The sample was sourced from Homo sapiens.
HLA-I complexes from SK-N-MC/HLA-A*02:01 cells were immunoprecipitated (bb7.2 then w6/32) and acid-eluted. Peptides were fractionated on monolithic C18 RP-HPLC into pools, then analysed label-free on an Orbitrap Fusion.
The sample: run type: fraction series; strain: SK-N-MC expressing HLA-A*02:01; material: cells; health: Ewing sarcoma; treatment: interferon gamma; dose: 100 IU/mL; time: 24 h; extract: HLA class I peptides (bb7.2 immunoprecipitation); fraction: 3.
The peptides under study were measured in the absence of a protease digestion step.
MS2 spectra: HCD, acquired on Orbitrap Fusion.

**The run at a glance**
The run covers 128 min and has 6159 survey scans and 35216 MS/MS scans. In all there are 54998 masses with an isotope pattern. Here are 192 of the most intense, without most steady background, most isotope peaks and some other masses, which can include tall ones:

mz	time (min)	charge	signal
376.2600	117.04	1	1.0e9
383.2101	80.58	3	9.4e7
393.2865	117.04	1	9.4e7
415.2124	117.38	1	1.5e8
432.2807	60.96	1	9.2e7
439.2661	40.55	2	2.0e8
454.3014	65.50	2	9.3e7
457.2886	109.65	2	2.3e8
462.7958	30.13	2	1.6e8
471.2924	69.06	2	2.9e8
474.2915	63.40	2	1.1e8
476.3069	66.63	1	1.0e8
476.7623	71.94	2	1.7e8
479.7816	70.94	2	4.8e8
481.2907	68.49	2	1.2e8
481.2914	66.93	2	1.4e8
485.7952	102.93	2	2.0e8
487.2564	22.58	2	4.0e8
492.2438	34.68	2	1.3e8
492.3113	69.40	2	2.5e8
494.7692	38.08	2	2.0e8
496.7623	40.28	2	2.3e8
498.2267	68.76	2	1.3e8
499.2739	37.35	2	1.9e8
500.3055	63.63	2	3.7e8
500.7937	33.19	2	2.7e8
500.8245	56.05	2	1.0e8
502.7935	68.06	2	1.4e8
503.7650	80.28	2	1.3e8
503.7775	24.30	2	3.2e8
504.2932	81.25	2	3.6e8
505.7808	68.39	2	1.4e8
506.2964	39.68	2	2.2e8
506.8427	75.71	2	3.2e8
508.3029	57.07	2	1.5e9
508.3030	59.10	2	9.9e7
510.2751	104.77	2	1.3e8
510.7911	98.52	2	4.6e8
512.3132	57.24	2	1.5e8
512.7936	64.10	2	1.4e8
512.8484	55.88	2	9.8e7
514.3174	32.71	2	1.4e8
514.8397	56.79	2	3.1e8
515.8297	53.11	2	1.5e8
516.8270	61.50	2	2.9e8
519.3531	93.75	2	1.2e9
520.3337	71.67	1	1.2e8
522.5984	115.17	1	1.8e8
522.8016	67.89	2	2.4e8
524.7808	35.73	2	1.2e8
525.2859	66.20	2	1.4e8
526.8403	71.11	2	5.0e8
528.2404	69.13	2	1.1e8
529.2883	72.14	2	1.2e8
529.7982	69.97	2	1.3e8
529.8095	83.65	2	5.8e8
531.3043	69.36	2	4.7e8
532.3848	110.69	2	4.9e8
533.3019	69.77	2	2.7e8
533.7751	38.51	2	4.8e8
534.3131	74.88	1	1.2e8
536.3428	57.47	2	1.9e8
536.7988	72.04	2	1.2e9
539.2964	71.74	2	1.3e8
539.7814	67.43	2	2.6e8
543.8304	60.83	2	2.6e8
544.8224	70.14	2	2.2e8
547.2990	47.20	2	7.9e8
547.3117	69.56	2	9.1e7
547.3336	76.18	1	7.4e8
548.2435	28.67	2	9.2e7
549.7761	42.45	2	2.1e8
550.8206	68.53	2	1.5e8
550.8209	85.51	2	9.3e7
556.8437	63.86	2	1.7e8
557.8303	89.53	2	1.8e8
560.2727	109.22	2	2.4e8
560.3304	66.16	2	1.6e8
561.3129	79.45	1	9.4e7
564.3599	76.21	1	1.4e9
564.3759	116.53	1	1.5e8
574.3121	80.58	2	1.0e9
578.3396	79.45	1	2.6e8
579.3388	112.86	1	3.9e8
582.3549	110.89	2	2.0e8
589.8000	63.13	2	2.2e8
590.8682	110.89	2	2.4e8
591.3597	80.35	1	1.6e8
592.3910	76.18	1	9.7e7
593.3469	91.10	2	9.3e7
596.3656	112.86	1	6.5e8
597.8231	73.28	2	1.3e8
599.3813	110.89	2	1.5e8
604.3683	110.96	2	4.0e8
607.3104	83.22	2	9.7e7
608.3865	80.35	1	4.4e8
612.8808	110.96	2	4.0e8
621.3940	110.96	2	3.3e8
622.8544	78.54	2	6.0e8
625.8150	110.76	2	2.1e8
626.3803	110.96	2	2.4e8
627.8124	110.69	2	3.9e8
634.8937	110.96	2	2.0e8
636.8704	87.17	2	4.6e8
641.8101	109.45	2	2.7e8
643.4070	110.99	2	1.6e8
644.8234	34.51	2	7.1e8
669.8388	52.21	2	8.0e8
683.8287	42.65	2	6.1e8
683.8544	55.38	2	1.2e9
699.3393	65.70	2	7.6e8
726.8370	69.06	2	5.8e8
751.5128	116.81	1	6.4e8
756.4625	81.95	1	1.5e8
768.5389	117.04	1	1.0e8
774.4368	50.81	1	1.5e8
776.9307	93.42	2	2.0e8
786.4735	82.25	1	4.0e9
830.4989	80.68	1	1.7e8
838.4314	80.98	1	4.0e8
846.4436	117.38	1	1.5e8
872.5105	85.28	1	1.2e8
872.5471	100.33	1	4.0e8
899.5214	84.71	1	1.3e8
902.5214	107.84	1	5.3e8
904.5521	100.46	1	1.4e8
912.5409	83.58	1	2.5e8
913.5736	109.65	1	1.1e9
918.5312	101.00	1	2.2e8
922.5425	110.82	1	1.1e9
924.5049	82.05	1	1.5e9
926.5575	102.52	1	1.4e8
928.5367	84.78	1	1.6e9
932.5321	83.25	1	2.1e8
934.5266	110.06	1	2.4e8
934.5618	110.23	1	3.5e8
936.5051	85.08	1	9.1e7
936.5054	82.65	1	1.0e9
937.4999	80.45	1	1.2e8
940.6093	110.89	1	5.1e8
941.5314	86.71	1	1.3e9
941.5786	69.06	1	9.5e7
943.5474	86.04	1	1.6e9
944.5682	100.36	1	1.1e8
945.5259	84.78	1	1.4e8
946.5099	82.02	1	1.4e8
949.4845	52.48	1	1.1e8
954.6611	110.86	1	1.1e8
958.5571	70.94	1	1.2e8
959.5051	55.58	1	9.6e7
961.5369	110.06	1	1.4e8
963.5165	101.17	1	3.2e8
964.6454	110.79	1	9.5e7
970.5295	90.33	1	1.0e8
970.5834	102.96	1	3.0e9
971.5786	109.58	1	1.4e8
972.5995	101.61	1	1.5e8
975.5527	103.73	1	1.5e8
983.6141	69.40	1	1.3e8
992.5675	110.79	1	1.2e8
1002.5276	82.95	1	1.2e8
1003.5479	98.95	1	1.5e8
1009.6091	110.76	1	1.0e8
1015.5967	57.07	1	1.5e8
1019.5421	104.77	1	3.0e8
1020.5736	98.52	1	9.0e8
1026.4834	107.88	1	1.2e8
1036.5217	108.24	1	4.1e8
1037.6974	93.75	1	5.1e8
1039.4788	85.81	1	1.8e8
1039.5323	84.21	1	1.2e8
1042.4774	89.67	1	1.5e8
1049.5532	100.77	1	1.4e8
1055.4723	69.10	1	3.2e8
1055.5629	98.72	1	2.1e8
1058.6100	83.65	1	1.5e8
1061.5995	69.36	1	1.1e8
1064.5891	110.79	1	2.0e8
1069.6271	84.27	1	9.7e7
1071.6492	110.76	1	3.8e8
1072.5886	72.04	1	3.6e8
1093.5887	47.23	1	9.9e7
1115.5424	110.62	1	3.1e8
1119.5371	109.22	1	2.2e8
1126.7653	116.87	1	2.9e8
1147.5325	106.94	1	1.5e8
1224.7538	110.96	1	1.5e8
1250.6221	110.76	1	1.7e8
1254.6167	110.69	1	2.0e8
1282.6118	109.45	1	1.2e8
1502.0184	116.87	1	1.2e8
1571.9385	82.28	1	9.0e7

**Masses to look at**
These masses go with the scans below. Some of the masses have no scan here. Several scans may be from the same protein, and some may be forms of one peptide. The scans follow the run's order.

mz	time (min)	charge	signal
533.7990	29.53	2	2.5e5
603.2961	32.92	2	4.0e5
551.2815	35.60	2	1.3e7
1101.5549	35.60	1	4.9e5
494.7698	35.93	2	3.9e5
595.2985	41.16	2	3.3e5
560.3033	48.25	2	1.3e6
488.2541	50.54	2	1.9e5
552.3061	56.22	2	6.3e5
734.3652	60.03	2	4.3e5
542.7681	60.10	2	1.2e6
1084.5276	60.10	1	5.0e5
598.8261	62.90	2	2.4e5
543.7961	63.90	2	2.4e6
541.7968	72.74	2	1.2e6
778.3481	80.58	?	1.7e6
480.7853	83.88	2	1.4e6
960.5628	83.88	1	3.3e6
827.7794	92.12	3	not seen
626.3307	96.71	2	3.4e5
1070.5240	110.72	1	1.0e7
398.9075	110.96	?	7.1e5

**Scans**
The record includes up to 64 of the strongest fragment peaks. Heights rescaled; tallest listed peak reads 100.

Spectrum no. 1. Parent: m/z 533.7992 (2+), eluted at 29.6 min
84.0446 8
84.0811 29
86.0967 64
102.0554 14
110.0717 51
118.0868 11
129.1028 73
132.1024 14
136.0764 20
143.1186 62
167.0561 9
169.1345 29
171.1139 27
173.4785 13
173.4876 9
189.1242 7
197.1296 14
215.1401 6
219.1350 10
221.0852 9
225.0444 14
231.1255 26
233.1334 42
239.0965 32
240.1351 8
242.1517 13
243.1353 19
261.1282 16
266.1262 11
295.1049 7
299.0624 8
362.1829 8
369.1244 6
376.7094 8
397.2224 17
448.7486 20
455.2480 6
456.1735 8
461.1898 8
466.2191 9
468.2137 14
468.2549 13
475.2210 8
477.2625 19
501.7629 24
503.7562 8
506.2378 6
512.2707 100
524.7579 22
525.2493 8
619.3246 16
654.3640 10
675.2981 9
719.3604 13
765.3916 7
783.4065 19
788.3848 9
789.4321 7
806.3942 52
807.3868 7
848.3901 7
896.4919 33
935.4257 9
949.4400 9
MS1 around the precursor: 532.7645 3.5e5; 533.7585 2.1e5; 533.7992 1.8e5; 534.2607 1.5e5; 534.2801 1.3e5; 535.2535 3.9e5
Proposed sequence: AVLEEKHQL (0.90)
From: Protein bicaudal D homolog 2 (BICD2, Q8TD16)
Fragment annotation: y1 (132.1024), y3 (397.2224), y5 (654.3640), y6 (783.4065), y7 (896.4919), y7^2 (448.7486), b2 (171.1139), b8^2 (468.2549), y2-H2O (242.1517), y2-NH3 (243.1353), y6-H2O (765.3916), b7-H2O (789.4321), a2 (143.1186), immonium E-H2O (84.0446), immonium K-NH3 (84.0811), immonium L/I (86.0967), immonium E (102.0554), immonium H (110.0717)

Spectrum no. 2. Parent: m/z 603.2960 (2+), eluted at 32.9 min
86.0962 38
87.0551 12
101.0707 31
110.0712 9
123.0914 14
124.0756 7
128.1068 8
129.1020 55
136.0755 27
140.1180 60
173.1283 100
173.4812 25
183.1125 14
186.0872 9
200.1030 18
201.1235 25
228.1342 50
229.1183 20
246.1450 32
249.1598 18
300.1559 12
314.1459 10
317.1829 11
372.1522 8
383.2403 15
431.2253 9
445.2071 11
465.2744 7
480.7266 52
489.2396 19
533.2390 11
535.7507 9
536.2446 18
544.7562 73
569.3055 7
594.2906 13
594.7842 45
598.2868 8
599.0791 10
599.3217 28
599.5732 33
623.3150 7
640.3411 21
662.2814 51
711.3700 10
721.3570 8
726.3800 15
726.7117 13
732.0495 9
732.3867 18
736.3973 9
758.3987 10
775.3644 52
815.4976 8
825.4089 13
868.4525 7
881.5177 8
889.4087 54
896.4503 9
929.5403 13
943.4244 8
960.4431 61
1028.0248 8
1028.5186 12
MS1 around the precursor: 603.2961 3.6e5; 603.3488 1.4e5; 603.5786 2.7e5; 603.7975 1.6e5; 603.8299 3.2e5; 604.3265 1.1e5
Proposed sequence: KM[+15.9949]QEELNAQV (0.99)
From: Selenoprotein S (SELENOS, Q9BQE4)
Fragment annotation: y2 (246.1450), y3 (317.1829), y4 (431.2253), b4 (533.2390), b5 (662.2814), b6 (775.3644), b7 (889.4087), b7^2 (445.2071), b8 (960.4431), b8^2 (480.7266), b9^2 (544.7562), y2-H2O (228.1342), y2-NH3 (229.1183), y3-NH3 (300.1559), b5-CH4SO (598.2868), b6-CH4SO (711.3700), b7-CH4SO (825.4089), b8-CH4SO (896.4503), b8-NH3 (943.4244), b9-H2O^2 (535.7507), b9-NH3^2 (536.2446), precursor-H2O^2 (594.2906), precursor-NH3^2 (594.7842), int(NA) (186.0872), int(AQ) (200.1030), int(NAQ) (314.1459), immonium L/I (86.0962), immonium N (87.0551), immonium Q (101.0707)

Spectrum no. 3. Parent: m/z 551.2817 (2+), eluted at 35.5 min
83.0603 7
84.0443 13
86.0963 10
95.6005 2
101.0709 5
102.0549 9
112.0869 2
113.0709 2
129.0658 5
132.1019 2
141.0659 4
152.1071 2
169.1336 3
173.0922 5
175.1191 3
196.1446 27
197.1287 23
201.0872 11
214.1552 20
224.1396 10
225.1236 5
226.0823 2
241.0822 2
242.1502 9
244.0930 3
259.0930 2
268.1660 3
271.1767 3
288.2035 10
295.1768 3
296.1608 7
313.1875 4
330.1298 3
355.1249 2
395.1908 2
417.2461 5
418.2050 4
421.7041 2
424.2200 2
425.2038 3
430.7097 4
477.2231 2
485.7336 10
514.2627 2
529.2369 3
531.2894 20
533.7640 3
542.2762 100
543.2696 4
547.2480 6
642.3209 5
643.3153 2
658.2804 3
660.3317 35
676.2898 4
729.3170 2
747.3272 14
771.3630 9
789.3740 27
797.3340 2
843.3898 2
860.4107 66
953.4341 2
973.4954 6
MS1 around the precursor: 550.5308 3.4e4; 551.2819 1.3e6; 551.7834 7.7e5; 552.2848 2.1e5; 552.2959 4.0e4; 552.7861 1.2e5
Proposed sequence: QLAEENERL (0.99)
From: DNA damage-inducible transcript 3 protein (DDIT3, P35638)
Fragment annotation: y1 (132.1019), y2 (288.2035), y3 (417.2461), y4 (531.2894), y5 (660.3317), y6 (789.3740), y6^2 (395.1908), y7 (860.4107), y7^2 (430.7097), y8 (973.4954), b2 (242.1502), b3 (313.1875), b8^2 (485.7336), y2-NH3 (271.1767), y4-NH3 (514.2627), y5-H2O (642.3209), y6-H2O (771.3630), y7-NH3 (843.3898), y7-H2O^2 (421.7041), b2-H2O (224.1396), b2-NH3 (225.1236), b3-H2O (295.1768), b3-NH3 (296.1608), b4-H2O (424.2200), b4-NH3 (425.2038), b7-NH3 (797.3340), b8-NH3 (953.4341), b8-NH3^2 (477.2231), a1 (101.0709), a2 (214.1552), precursor-H2O^2 (542.2762), int(AE-CO) (173.0922), int(AE) (201.0872), int(EN-H2O) (226.0823), int(EE-H2O) (241.0822), int(EN) (244.0930), int(EE) (259.0930), int(AEE) (330.1298), int(ENER) (529.2369), immonium E-H2O (84.0443), immonium L/I (86.0963), immonium E (102.0549), immonium R-NH3 (112.0869)

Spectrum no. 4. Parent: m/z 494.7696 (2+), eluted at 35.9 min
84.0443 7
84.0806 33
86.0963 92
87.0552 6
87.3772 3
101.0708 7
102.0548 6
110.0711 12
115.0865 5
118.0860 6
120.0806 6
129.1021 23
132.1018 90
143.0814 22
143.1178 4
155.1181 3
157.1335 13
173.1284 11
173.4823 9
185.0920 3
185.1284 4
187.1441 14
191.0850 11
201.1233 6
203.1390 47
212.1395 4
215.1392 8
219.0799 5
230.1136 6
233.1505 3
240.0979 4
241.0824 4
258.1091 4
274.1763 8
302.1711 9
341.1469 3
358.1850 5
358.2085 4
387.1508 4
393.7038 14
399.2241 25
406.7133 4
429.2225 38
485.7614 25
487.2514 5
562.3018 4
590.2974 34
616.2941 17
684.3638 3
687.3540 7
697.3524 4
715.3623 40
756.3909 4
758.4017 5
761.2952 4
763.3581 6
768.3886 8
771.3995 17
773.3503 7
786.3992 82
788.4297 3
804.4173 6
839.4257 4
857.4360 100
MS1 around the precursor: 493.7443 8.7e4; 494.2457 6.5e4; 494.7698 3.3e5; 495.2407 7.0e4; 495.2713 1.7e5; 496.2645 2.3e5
Proposed sequence: KTQEEVAAL (0.99)
From: ELKS/Rab6-interacting/CAST family member 1 (ERC1, Q8IUD2)
Fragment annotation: y1 (132.1018), y2 (203.1390), y3 (274.1763), b3 (358.2085), b4 (487.2514), b5 (616.2941), b6 (715.3623), b6^2 (358.1850), b7 (786.3992), b7^2 (393.7038), b8 (857.4360), b8^2 (429.2225), y2-H2O (185.1284), b2-H2O (212.1395), b6-H2O (697.3524), b7-H2O (768.3886), b8-H2O (839.4257), a7 (758.4017), precursor-H2O^2 (485.7614), int(AA-CO) (115.0865), int(AA) (143.0814), int(TQ) (230.1136), int(QE-H2O) (240.0979), int(QE) (258.1091), int(QEE) (387.1508), immonium E-H2O (84.0443), immonium K-NH3 (84.0806), immonium L/I (86.0963), immonium Q (101.0708), immonium E (102.0548)

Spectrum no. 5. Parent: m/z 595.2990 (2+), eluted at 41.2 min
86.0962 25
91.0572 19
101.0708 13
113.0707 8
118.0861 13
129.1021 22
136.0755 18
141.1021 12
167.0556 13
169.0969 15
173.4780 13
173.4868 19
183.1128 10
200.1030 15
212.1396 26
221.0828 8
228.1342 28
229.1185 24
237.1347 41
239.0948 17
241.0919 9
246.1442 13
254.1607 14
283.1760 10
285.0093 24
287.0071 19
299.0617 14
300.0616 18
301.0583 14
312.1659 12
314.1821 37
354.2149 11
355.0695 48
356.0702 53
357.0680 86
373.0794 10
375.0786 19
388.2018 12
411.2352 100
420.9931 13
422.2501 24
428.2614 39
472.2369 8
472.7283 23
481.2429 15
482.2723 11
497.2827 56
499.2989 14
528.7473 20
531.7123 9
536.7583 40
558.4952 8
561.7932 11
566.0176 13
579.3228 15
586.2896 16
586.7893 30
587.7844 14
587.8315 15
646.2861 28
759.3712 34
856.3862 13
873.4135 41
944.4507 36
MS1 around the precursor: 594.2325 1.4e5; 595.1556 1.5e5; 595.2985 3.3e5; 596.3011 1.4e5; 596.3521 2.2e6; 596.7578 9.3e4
Relative to scan 2, this peptide measures about 15.99 Da lighter. Recurring here: scan 2's y2. Moved by the same mass, divided by the ion's charge: that scan's b5 to 646.2861, b6 to 759.3712, b7 to 873.4135, b8 to 944.4507, b8^2 to 472.7283.
Proposed sequence: KMQEELNAQV (0.99)
From: Selenoprotein S (SELENOS, Q9BQE4)
Fragment annotation: y1 (118.0861), y2 (246.1442), b3 (388.2018), b5 (646.2861), b6 (759.3712), b7 (873.4135), b8 (944.4507), b8^2 (472.7283), b9^2 (536.7583), y2-H2O (228.1342), y2-NH3 (229.1185), b7-NH3 (856.3862), precursor-H2O^2 (586.2896), precursor-NH3^2 (586.7893), immonium L/I (86.0962), immonium Q (101.0708)

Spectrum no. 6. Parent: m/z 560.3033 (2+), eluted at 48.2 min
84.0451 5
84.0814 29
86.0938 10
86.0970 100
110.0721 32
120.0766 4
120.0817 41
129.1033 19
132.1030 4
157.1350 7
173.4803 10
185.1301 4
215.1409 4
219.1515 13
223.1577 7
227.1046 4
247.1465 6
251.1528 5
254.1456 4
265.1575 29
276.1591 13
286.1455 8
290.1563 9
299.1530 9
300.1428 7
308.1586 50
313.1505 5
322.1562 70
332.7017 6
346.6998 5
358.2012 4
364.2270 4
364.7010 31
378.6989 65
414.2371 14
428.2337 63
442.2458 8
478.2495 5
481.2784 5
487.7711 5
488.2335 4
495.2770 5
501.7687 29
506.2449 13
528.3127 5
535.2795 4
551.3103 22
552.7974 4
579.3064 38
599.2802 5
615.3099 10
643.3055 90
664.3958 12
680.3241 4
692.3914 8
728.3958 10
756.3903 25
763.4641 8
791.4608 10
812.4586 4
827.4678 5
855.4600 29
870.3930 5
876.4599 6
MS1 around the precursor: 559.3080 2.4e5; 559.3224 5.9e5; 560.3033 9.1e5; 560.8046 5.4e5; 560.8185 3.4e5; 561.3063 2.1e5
Proposed sequence: RTM[+15.9949]THIVFV (0.99)
From: E3 SUMO-protein ligase ZNF451 (ZNF451, Q9Y4E5)
Fragment annotation: y2 (265.1575), y3 (364.2270), b4 (506.2449), b5 (643.3055), b5^2 (322.1562), b6 (756.3903), b6^2 (378.6989), b7 (855.4600), b7^2 (428.2337), b8^2 (501.7687), y2-H2O (247.1465), b4-CH4SO (442.2458), b4-H2O (488.2335), b5-CH4SO (579.3064), b5-H2O^2 (313.1505), b6-CH4SO (692.3914), b7-CH4SO (791.4608), a4 (478.2495), a5 (615.3099), a6 (728.3958), a7 (827.4678), precursor-CH4SO^2 (528.3127), int(HI-CO) (223.1577), int(HI) (251.1528), immonium L/I (86.0970), immonium H (110.0721), immonium F (120.0817)

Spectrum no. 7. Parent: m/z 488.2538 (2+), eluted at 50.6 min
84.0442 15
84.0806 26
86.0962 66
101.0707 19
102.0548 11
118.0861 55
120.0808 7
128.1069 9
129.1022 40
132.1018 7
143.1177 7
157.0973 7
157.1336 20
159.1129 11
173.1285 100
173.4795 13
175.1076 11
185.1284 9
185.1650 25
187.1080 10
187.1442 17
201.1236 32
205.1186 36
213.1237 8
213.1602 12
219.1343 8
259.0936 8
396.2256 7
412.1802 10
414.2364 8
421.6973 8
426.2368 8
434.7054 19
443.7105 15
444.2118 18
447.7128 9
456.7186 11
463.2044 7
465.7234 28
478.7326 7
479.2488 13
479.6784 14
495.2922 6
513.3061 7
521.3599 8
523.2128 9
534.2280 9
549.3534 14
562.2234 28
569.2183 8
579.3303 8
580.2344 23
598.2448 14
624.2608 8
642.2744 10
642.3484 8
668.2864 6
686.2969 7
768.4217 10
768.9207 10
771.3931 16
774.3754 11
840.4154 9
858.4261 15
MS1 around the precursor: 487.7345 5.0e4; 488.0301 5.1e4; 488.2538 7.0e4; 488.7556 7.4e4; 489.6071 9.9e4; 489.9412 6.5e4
Proposed sequence: VINSVEESV (0.99)
From: E3 SUMO-protein ligase ZNF451 (ZNF451, Q9Y4E5)
Fragment annotation: y1 (118.0861), y2 (205.1186), y4 (463.2044), b2 (213.1602), b4 (414.2364), b5 (513.3061), b6 (642.3484), b7 (771.3931), b8 (858.4261), y2-H2O (187.1080), b4-H2O (396.2256), b5-H2O (495.2922), b8-H2O (840.4154), a2 (185.1650), precursor-H2O^2 (479.2488), immonium E-H2O (84.0442), immonium L/I (86.0962), immonium E (102.0548)

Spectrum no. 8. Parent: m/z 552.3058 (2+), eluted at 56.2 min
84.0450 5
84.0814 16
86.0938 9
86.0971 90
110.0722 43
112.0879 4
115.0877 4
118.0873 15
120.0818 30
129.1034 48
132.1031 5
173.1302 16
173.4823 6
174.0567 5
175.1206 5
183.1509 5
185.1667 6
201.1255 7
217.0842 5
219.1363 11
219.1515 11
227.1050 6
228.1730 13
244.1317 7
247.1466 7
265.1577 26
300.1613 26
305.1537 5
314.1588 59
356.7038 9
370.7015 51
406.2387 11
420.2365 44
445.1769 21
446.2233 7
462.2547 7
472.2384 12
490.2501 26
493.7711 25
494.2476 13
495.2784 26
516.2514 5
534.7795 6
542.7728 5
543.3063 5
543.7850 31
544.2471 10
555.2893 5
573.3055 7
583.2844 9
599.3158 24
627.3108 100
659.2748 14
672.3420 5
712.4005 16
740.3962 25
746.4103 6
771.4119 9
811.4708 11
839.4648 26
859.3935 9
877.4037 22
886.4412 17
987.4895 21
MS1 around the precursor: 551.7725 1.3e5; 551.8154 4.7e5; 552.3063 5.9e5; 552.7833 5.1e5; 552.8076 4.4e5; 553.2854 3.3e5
Against scan 6, the neutral mass is about 16.00 Da lighter. Shared peaks include scan 6's y2. Shifted by that mass, divided by the ion's charge: scan 6's b4 to 490.2501, b5 to 627.3108, b5^2 to 314.1588, b6 to 740.3962, b6^2 to 370.7015.
Proposed sequence: RTMTHIVFV (0.99)
From: E3 SUMO-protein ligase ZNF451 (ZNF451, Q9Y4E5)
Fragment annotation: y1 (118.0873), y2 (265.1577), b4 (490.2501), b5 (627.3108), b5^2 (314.1588), b6 (740.3962), b6^2 (370.7015), b7 (839.4648), b7^2 (420.2365), b8^2 (493.7711), y2-H2O (247.1466), b4-H2O (472.2384), b5-H2O^2 (305.1537), a4 (462.2547), a5 (599.3158), a6 (712.4005), a7 (811.4708), precursor-H2O^2 (543.3063), immonium L/I (86.0971), immonium H (110.0722), immonium R-NH3 (112.0879), immonium F (120.0818)

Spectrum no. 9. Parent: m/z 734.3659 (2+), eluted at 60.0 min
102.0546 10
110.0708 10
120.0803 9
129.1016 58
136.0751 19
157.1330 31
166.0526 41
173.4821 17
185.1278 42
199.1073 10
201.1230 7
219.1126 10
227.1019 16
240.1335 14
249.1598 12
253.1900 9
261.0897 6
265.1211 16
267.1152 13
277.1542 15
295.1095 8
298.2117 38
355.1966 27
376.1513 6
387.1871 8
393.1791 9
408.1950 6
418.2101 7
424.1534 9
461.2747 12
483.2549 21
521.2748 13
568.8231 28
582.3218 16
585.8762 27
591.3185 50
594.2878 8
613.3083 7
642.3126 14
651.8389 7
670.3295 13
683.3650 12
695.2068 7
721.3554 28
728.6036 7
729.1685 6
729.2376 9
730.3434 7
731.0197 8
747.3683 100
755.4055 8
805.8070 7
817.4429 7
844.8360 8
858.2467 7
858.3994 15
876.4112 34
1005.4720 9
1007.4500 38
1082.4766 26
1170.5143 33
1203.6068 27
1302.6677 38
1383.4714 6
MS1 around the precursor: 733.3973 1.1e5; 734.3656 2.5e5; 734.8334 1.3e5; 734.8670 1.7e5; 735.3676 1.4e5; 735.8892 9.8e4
Proposed sequence: ALIYMEPEKQVM[+15.9949] (0.99)
From: Leucine--tRNA ligase, cytoplasmic (LARS1, Q9P2J5)
Fragment annotation: y1 (166.0526), y2 (265.1211), y3 (393.1791), y4 (521.2748), y6 (747.3683), y7 (876.4112), y8 (1007.4500), y9 (1170.5143), b2 (185.1278), b3 (298.2117), b4 (461.2747), b6 (721.3554), b10 (1203.6068), b11 (1302.6677), b11^2 (651.8389), y2-CH4SO (201.1230), y3-NH3 (376.1513), y6-NH3 (730.3434), y7-H2O (858.3994), a2 (157.1330), int(EP-CO) (199.1073), int(EP) (227.1019), int(IY-CO) (249.1598), int(ME) (261.0897), int(YM-CO) (267.1152), int(IY) (277.1542), int(YM) (295.1095), int(PEK) (355.1966), int(IYM) (408.1950), int(YME) (424.1534), int(PEKQ) (483.2549), int(PEKQV) (582.3218), immonium E (102.0546), immonium Y (136.0751)

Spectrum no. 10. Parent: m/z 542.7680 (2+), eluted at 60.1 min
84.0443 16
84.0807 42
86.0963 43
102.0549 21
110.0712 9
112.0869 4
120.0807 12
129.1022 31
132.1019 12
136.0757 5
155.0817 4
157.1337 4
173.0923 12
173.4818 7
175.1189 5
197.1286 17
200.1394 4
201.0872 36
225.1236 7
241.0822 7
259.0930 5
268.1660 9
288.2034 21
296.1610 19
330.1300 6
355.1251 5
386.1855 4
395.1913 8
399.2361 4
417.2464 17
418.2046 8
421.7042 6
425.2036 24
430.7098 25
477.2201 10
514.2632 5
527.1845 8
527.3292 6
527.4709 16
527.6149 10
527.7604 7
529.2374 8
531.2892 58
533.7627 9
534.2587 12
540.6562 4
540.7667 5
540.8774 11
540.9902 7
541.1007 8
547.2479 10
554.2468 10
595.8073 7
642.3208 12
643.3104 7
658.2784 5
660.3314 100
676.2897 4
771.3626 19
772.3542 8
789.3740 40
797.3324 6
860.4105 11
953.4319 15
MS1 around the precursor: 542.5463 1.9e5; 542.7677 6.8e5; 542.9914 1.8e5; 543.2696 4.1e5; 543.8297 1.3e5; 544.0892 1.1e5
Against scan 3, this peptide measures about 17.03 Da lighter. Recurring here: that scan's y2, y3, y4, y5, y6, y6^2, y7 and y7^2. Moved by the same mass, divided by the ion's charge: scan 3's b2 to 225.1236, b3 to 296.1610, b8^2 to 477.2201.
Proposed sequence: [-17.0265]-QLAEENERL (0.99)
From: DNA damage-inducible transcript 3 protein (DDIT3, P35638)
Fragment annotation: y1 (132.1019), y2 (288.2034), y3 (417.2464), y4 (531.2892), y5 (660.3314), y6 (789.3740), y6^2 (395.1913), y7 (860.4105), y7^2 (430.7098), b2 (225.1236), b3 (296.1610), b4 (425.2036), b5 (554.2468), b7 (797.3324), b8 (953.4319), b8^2 (477.2201), y3-H2O (399.2361), y4-NH3 (514.2632), y5-H2O (642.3208), y5-NH3 (643.3104), y6-H2O (771.3626), y6-NH3 (772.3542), y6-H2O^2 (386.1855), y7-H2O^2 (421.7042), a1 (84.0443), a2 (197.1286), a3 (268.1660), precursor-H2O^2 (533.7627), precursor-NH3^2 (534.2587), int(AE-CO) (173.0923), int(AE) (201.0872), int(EE-H2O) (241.0822), int(EE) (259.0930), int(AEE) (330.1300), int(ENER) (529.2374), immonium L/I (86.0963), immonium E (102.0549), immonium R-NH3 (112.0869)

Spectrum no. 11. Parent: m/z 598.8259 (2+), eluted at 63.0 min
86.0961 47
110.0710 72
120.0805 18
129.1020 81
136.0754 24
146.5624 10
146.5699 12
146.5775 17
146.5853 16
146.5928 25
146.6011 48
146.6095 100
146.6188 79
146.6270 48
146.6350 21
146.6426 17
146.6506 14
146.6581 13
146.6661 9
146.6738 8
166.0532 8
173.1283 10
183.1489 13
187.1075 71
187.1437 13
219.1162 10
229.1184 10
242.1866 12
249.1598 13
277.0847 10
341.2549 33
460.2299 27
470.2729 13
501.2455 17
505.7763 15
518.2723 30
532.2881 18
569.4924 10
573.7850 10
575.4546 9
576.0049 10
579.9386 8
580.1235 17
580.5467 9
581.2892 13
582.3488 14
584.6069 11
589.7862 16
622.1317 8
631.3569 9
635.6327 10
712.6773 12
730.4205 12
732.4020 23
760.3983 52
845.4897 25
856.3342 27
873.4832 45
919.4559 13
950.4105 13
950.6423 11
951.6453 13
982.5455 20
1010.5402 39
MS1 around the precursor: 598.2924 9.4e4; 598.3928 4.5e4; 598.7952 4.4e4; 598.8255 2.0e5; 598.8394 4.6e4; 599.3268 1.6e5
Proposed sequence: RVFDLELHPA (0.98)
From: Procollagen C-endopeptidase enhancer 1 (PCOLCE, Q15113)
Fragment annotation: y2 (187.1075), b4 (518.2723), b5 (631.3569), b6 (760.3983), b7 (873.4832), b8 (1010.5402), b8^2 (505.7763), b4-NH3 (501.2455), a6 (732.4020), a7 (845.4897), a8 (982.5455), immonium L/I (86.0961), immonium H (110.0710), immonium F (120.0805)

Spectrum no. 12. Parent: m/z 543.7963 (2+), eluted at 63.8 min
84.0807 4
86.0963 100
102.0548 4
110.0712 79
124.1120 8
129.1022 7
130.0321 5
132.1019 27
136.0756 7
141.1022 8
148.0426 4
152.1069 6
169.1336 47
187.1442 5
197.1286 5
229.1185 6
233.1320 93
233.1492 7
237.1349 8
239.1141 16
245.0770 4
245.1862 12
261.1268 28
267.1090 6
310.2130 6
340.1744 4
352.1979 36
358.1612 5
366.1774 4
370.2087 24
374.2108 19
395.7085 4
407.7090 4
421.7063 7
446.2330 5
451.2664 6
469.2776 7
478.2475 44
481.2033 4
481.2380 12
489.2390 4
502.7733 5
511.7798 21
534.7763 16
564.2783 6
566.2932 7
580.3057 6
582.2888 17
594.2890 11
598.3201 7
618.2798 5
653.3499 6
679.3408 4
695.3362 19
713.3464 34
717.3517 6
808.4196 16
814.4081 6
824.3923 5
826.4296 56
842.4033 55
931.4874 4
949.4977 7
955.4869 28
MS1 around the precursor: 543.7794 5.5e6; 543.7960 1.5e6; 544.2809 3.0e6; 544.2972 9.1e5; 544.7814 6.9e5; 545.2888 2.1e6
Proposed sequence: TLHETPYIL (0.99)
From: Centromere protein C (CENPC, Q03188)
Fragment annotation: y1 (132.1019), y2 (245.1862), b3 (352.1979), b4 (481.2380), b5 (582.2888), b6 (679.3408), b6^2 (340.1744), b7 (842.4033), b7^2 (421.7063), b8 (955.4869), b8^2 (478.2475), b2-H2O (197.1286), b5-H2O (564.2783), b7-H2O (824.3923), a2 (187.1442), a7 (814.4081), int(HE-CO) (239.1141), int(HE) (267.1090), immonium L/I (86.0963), immonium E (102.0548), immonium H (110.0712), immonium Y (136.0756)
Probable co-eluting peptide: M[+15.9949]ILDEVHTI/2 at m/z 543.78, with y2 (233.1492), b2 (261.1268), y3 (370.2087), b3 (374.2108), y4 (469.2776), b4 (489.2390), y5 (598.3201), b5 (618.2798), y6 (713.3464), b6 (717.3517), y7 (826.4296)

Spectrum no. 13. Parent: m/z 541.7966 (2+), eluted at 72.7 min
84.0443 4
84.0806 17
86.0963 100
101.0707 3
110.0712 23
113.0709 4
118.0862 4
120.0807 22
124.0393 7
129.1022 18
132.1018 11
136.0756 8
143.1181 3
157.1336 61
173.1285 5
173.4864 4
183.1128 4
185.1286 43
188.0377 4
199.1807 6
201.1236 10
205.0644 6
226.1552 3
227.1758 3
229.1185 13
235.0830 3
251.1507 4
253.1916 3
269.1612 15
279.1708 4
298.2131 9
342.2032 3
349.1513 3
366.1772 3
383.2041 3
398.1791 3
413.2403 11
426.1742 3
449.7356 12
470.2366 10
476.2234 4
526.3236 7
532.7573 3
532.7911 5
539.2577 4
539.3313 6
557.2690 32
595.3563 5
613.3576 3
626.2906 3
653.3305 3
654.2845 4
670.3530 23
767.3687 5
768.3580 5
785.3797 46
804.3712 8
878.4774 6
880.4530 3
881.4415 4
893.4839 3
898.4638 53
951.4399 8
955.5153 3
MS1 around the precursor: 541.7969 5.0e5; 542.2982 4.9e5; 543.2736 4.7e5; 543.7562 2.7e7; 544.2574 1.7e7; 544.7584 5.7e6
Proposed sequence: ALLDLSSNHL (0.99)
From: Tonsoku-like protein (TONSL, Q96HA7)
Fragment annotation: y1 (132.1018), y2 (269.1612), y3 (383.2041), y4 (470.2366), y5 (557.2690), y6 (670.3530), y7 (785.3797), y8 (898.4638), y8^2 (449.7356), b2 (185.1286), b3 (298.2131), b4 (413.2403), b5 (526.3236), b6 (613.3576), y2-H2O (251.1507), y3-NH3 (366.1772), y5-H2O (539.2577), y6-NH3 (653.3305), y7-H2O (767.3687), y7-NH3 (768.3580), y8-H2O (880.4530), y8-NH3 (881.4415), a2 (157.1336), precursor-H2O^2 (532.7911), int(LS-CO) (173.1285), int(LS-H2O) (183.1128), int(LL-CO) (199.1807), int(LS) (201.1236), int(LL) (227.1758), int(LD) (229.1185), int(LLD) (342.2032), int(SSNH) (426.1742), immonium L/I (86.0963), immonium H (110.0712)

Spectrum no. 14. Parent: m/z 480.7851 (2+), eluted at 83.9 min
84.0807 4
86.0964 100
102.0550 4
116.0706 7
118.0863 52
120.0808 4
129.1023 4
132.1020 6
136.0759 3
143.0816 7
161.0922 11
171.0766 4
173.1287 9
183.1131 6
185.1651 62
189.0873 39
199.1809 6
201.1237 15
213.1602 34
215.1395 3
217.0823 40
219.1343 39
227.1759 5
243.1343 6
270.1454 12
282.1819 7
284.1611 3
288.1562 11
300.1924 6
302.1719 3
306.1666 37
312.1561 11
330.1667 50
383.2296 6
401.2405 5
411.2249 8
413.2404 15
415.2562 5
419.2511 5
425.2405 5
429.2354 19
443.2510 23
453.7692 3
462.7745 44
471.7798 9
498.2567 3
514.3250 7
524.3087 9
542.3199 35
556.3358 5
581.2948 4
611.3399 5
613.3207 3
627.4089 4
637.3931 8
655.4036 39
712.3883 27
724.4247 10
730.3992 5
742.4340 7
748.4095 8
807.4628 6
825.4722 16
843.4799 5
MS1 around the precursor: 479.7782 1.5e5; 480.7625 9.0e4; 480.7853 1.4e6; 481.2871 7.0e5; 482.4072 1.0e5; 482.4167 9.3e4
Proposed sequence: VISELISTV (0.99)
From: Dynamin-1 (DNM1, Q05193)
Fragment annotation: y1 (118.0863), y2 (219.1343), y3 (306.1666), y4 (419.2511), y7 (748.4095), b2 (213.1602), b3 (300.1924), b4 (429.2354), b5 (542.3199), b6 (655.4036), b7 (742.4340), b8 (843.4799), y2-H2O (201.1237), y3-H2O (288.1562), y4-H2O (401.2405), y5-H2O (514.3250), y7-H2O (730.3992), b3-H2O (282.1819), b4-H2O (411.2249), b5-H2O (524.3087), b6-H2O (637.3931), b7-H2O (724.4247), b8-H2O (825.4722), a2 (185.1651), a6 (627.4089), precursor-H2O^2 (471.7798), int(ST-CO) (161.0922), int(ST-H2O) (171.0766), int(ST) (189.0873), int(LI-CO) (199.1809), int(EL-CO) (215.1395), int(SE) (217.0823), int(LI) (227.1759), int(EL) (243.1343), int(IST-H2O) (284.1611), int(IST) (302.1719), int(ISE-H2O) (312.1561), int(ISE) (330.1667), int(LIST) (415.2562), int(ISEL) (443.2510), immonium L/I (86.0964), immonium E (102.0550)

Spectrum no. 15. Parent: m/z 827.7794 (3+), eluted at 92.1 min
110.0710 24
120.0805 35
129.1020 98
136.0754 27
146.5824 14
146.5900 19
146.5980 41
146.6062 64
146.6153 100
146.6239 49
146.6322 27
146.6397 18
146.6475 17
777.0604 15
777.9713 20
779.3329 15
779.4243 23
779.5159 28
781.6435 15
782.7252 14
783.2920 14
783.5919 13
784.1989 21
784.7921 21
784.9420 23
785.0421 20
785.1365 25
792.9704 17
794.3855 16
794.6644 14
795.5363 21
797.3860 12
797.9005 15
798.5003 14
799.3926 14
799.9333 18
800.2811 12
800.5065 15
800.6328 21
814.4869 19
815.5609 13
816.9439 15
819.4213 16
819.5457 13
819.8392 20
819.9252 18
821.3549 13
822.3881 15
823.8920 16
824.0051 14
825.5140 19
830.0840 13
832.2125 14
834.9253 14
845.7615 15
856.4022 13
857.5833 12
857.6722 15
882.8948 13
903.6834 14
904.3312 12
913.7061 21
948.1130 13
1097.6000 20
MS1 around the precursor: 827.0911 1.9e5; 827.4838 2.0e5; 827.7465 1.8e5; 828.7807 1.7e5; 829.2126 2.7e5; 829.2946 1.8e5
Proposed sequence: no reliable match

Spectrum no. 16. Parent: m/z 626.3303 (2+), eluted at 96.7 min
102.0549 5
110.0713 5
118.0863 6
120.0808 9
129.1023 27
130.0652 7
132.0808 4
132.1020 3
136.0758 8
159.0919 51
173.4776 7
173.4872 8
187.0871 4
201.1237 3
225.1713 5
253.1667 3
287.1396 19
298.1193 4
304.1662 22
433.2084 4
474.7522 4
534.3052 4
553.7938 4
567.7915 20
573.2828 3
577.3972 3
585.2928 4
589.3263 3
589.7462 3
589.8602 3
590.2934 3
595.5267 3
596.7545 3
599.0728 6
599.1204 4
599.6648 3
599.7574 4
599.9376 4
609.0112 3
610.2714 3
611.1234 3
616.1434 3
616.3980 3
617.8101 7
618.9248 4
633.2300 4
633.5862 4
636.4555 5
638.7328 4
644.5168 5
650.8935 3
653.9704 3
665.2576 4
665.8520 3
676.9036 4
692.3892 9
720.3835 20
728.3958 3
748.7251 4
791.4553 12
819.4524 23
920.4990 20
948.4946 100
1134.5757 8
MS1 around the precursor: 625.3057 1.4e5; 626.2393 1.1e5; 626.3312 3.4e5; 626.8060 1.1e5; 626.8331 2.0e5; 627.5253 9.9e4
Proposed sequence: RLYTWVEWV (0.95)
From: Leucine--tRNA ligase, cytoplasmic (LARS1, Q9P2J5)
Fragment annotation: y1 (118.0863), y2 (304.1662), y3 (433.2084), b4 (534.3052), b5 (720.3835), b6 (819.4524), b7 (948.4946), b7^2 (474.7522), b8 (1134.5757), b8^2 (567.7915), b2-NH3 (253.1667), a5 (692.3892), a6 (791.4553), a7 (920.4990), immonium E (102.0549), immonium Y (136.0758), immonium W (159.0919)

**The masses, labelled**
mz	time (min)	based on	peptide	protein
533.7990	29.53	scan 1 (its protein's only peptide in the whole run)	AVLEEKHQL	BICD2 (rests on one peptide)
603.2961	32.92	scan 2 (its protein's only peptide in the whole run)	KM[+15.9949]QEELNAQV	SELENOS (rests on one peptide)
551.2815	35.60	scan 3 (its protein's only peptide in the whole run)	QLAEENERL	DDIT3 (rests on one peptide)
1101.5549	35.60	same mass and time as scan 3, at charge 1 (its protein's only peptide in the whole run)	QLAEENERL	DDIT3 (rests on one peptide)
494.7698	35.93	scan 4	KTQEEVAAL	ERC1
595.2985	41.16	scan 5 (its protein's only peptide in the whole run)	KMQEELNAQV	SELENOS (rests on one peptide)
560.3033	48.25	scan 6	RTM[+15.9949]THIVFV	ZNF451
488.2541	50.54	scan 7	VINSVEESV	ZNF451
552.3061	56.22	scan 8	RTMTHIVFV	ZNF451
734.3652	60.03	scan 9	ALIYMEPEKQVM[+15.9949]	LARS1
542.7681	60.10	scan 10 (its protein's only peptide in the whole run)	[-17.0265]-QLAEENERL	DDIT3 (rests on one peptide)
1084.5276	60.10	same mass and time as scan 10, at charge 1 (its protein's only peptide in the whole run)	[-17.0265]-QLAEENERL	DDIT3 (rests on one peptide)
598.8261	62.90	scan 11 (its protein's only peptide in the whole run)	RVFDLELHPA	PCOLCE (rests on one peptide)
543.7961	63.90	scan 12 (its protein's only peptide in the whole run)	TLHETPYIL	CENPC (rests on one peptide)
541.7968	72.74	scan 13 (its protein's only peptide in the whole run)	ALLDLSSNHL	TONSL (rests on one peptide)
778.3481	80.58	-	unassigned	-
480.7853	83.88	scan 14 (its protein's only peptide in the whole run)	VISELISTV	DNM1 (rests on one peptide)
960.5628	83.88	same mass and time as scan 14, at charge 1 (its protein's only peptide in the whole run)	VISELISTV	DNM1 (rests on one peptide)
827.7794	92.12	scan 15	unassigned	-
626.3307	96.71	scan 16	RLYTWVEWV	LARS1
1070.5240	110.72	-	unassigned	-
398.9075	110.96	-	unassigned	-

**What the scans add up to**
- Scans 6, 7 and 8: 2 peptides of E3 SUMO-protein ligase ZNF451 (ZNF451, Q9Y4E5). These scans cover residues 390-398 and 883-891 of its 1061 residues.
- Scans 9 and 16: 2 peptides of Leucine--tRNA ligase, cytoplasmic (LARS1, Q9P2J5). These scans cover residues 504-515 and 766-774 of its 1176 residues.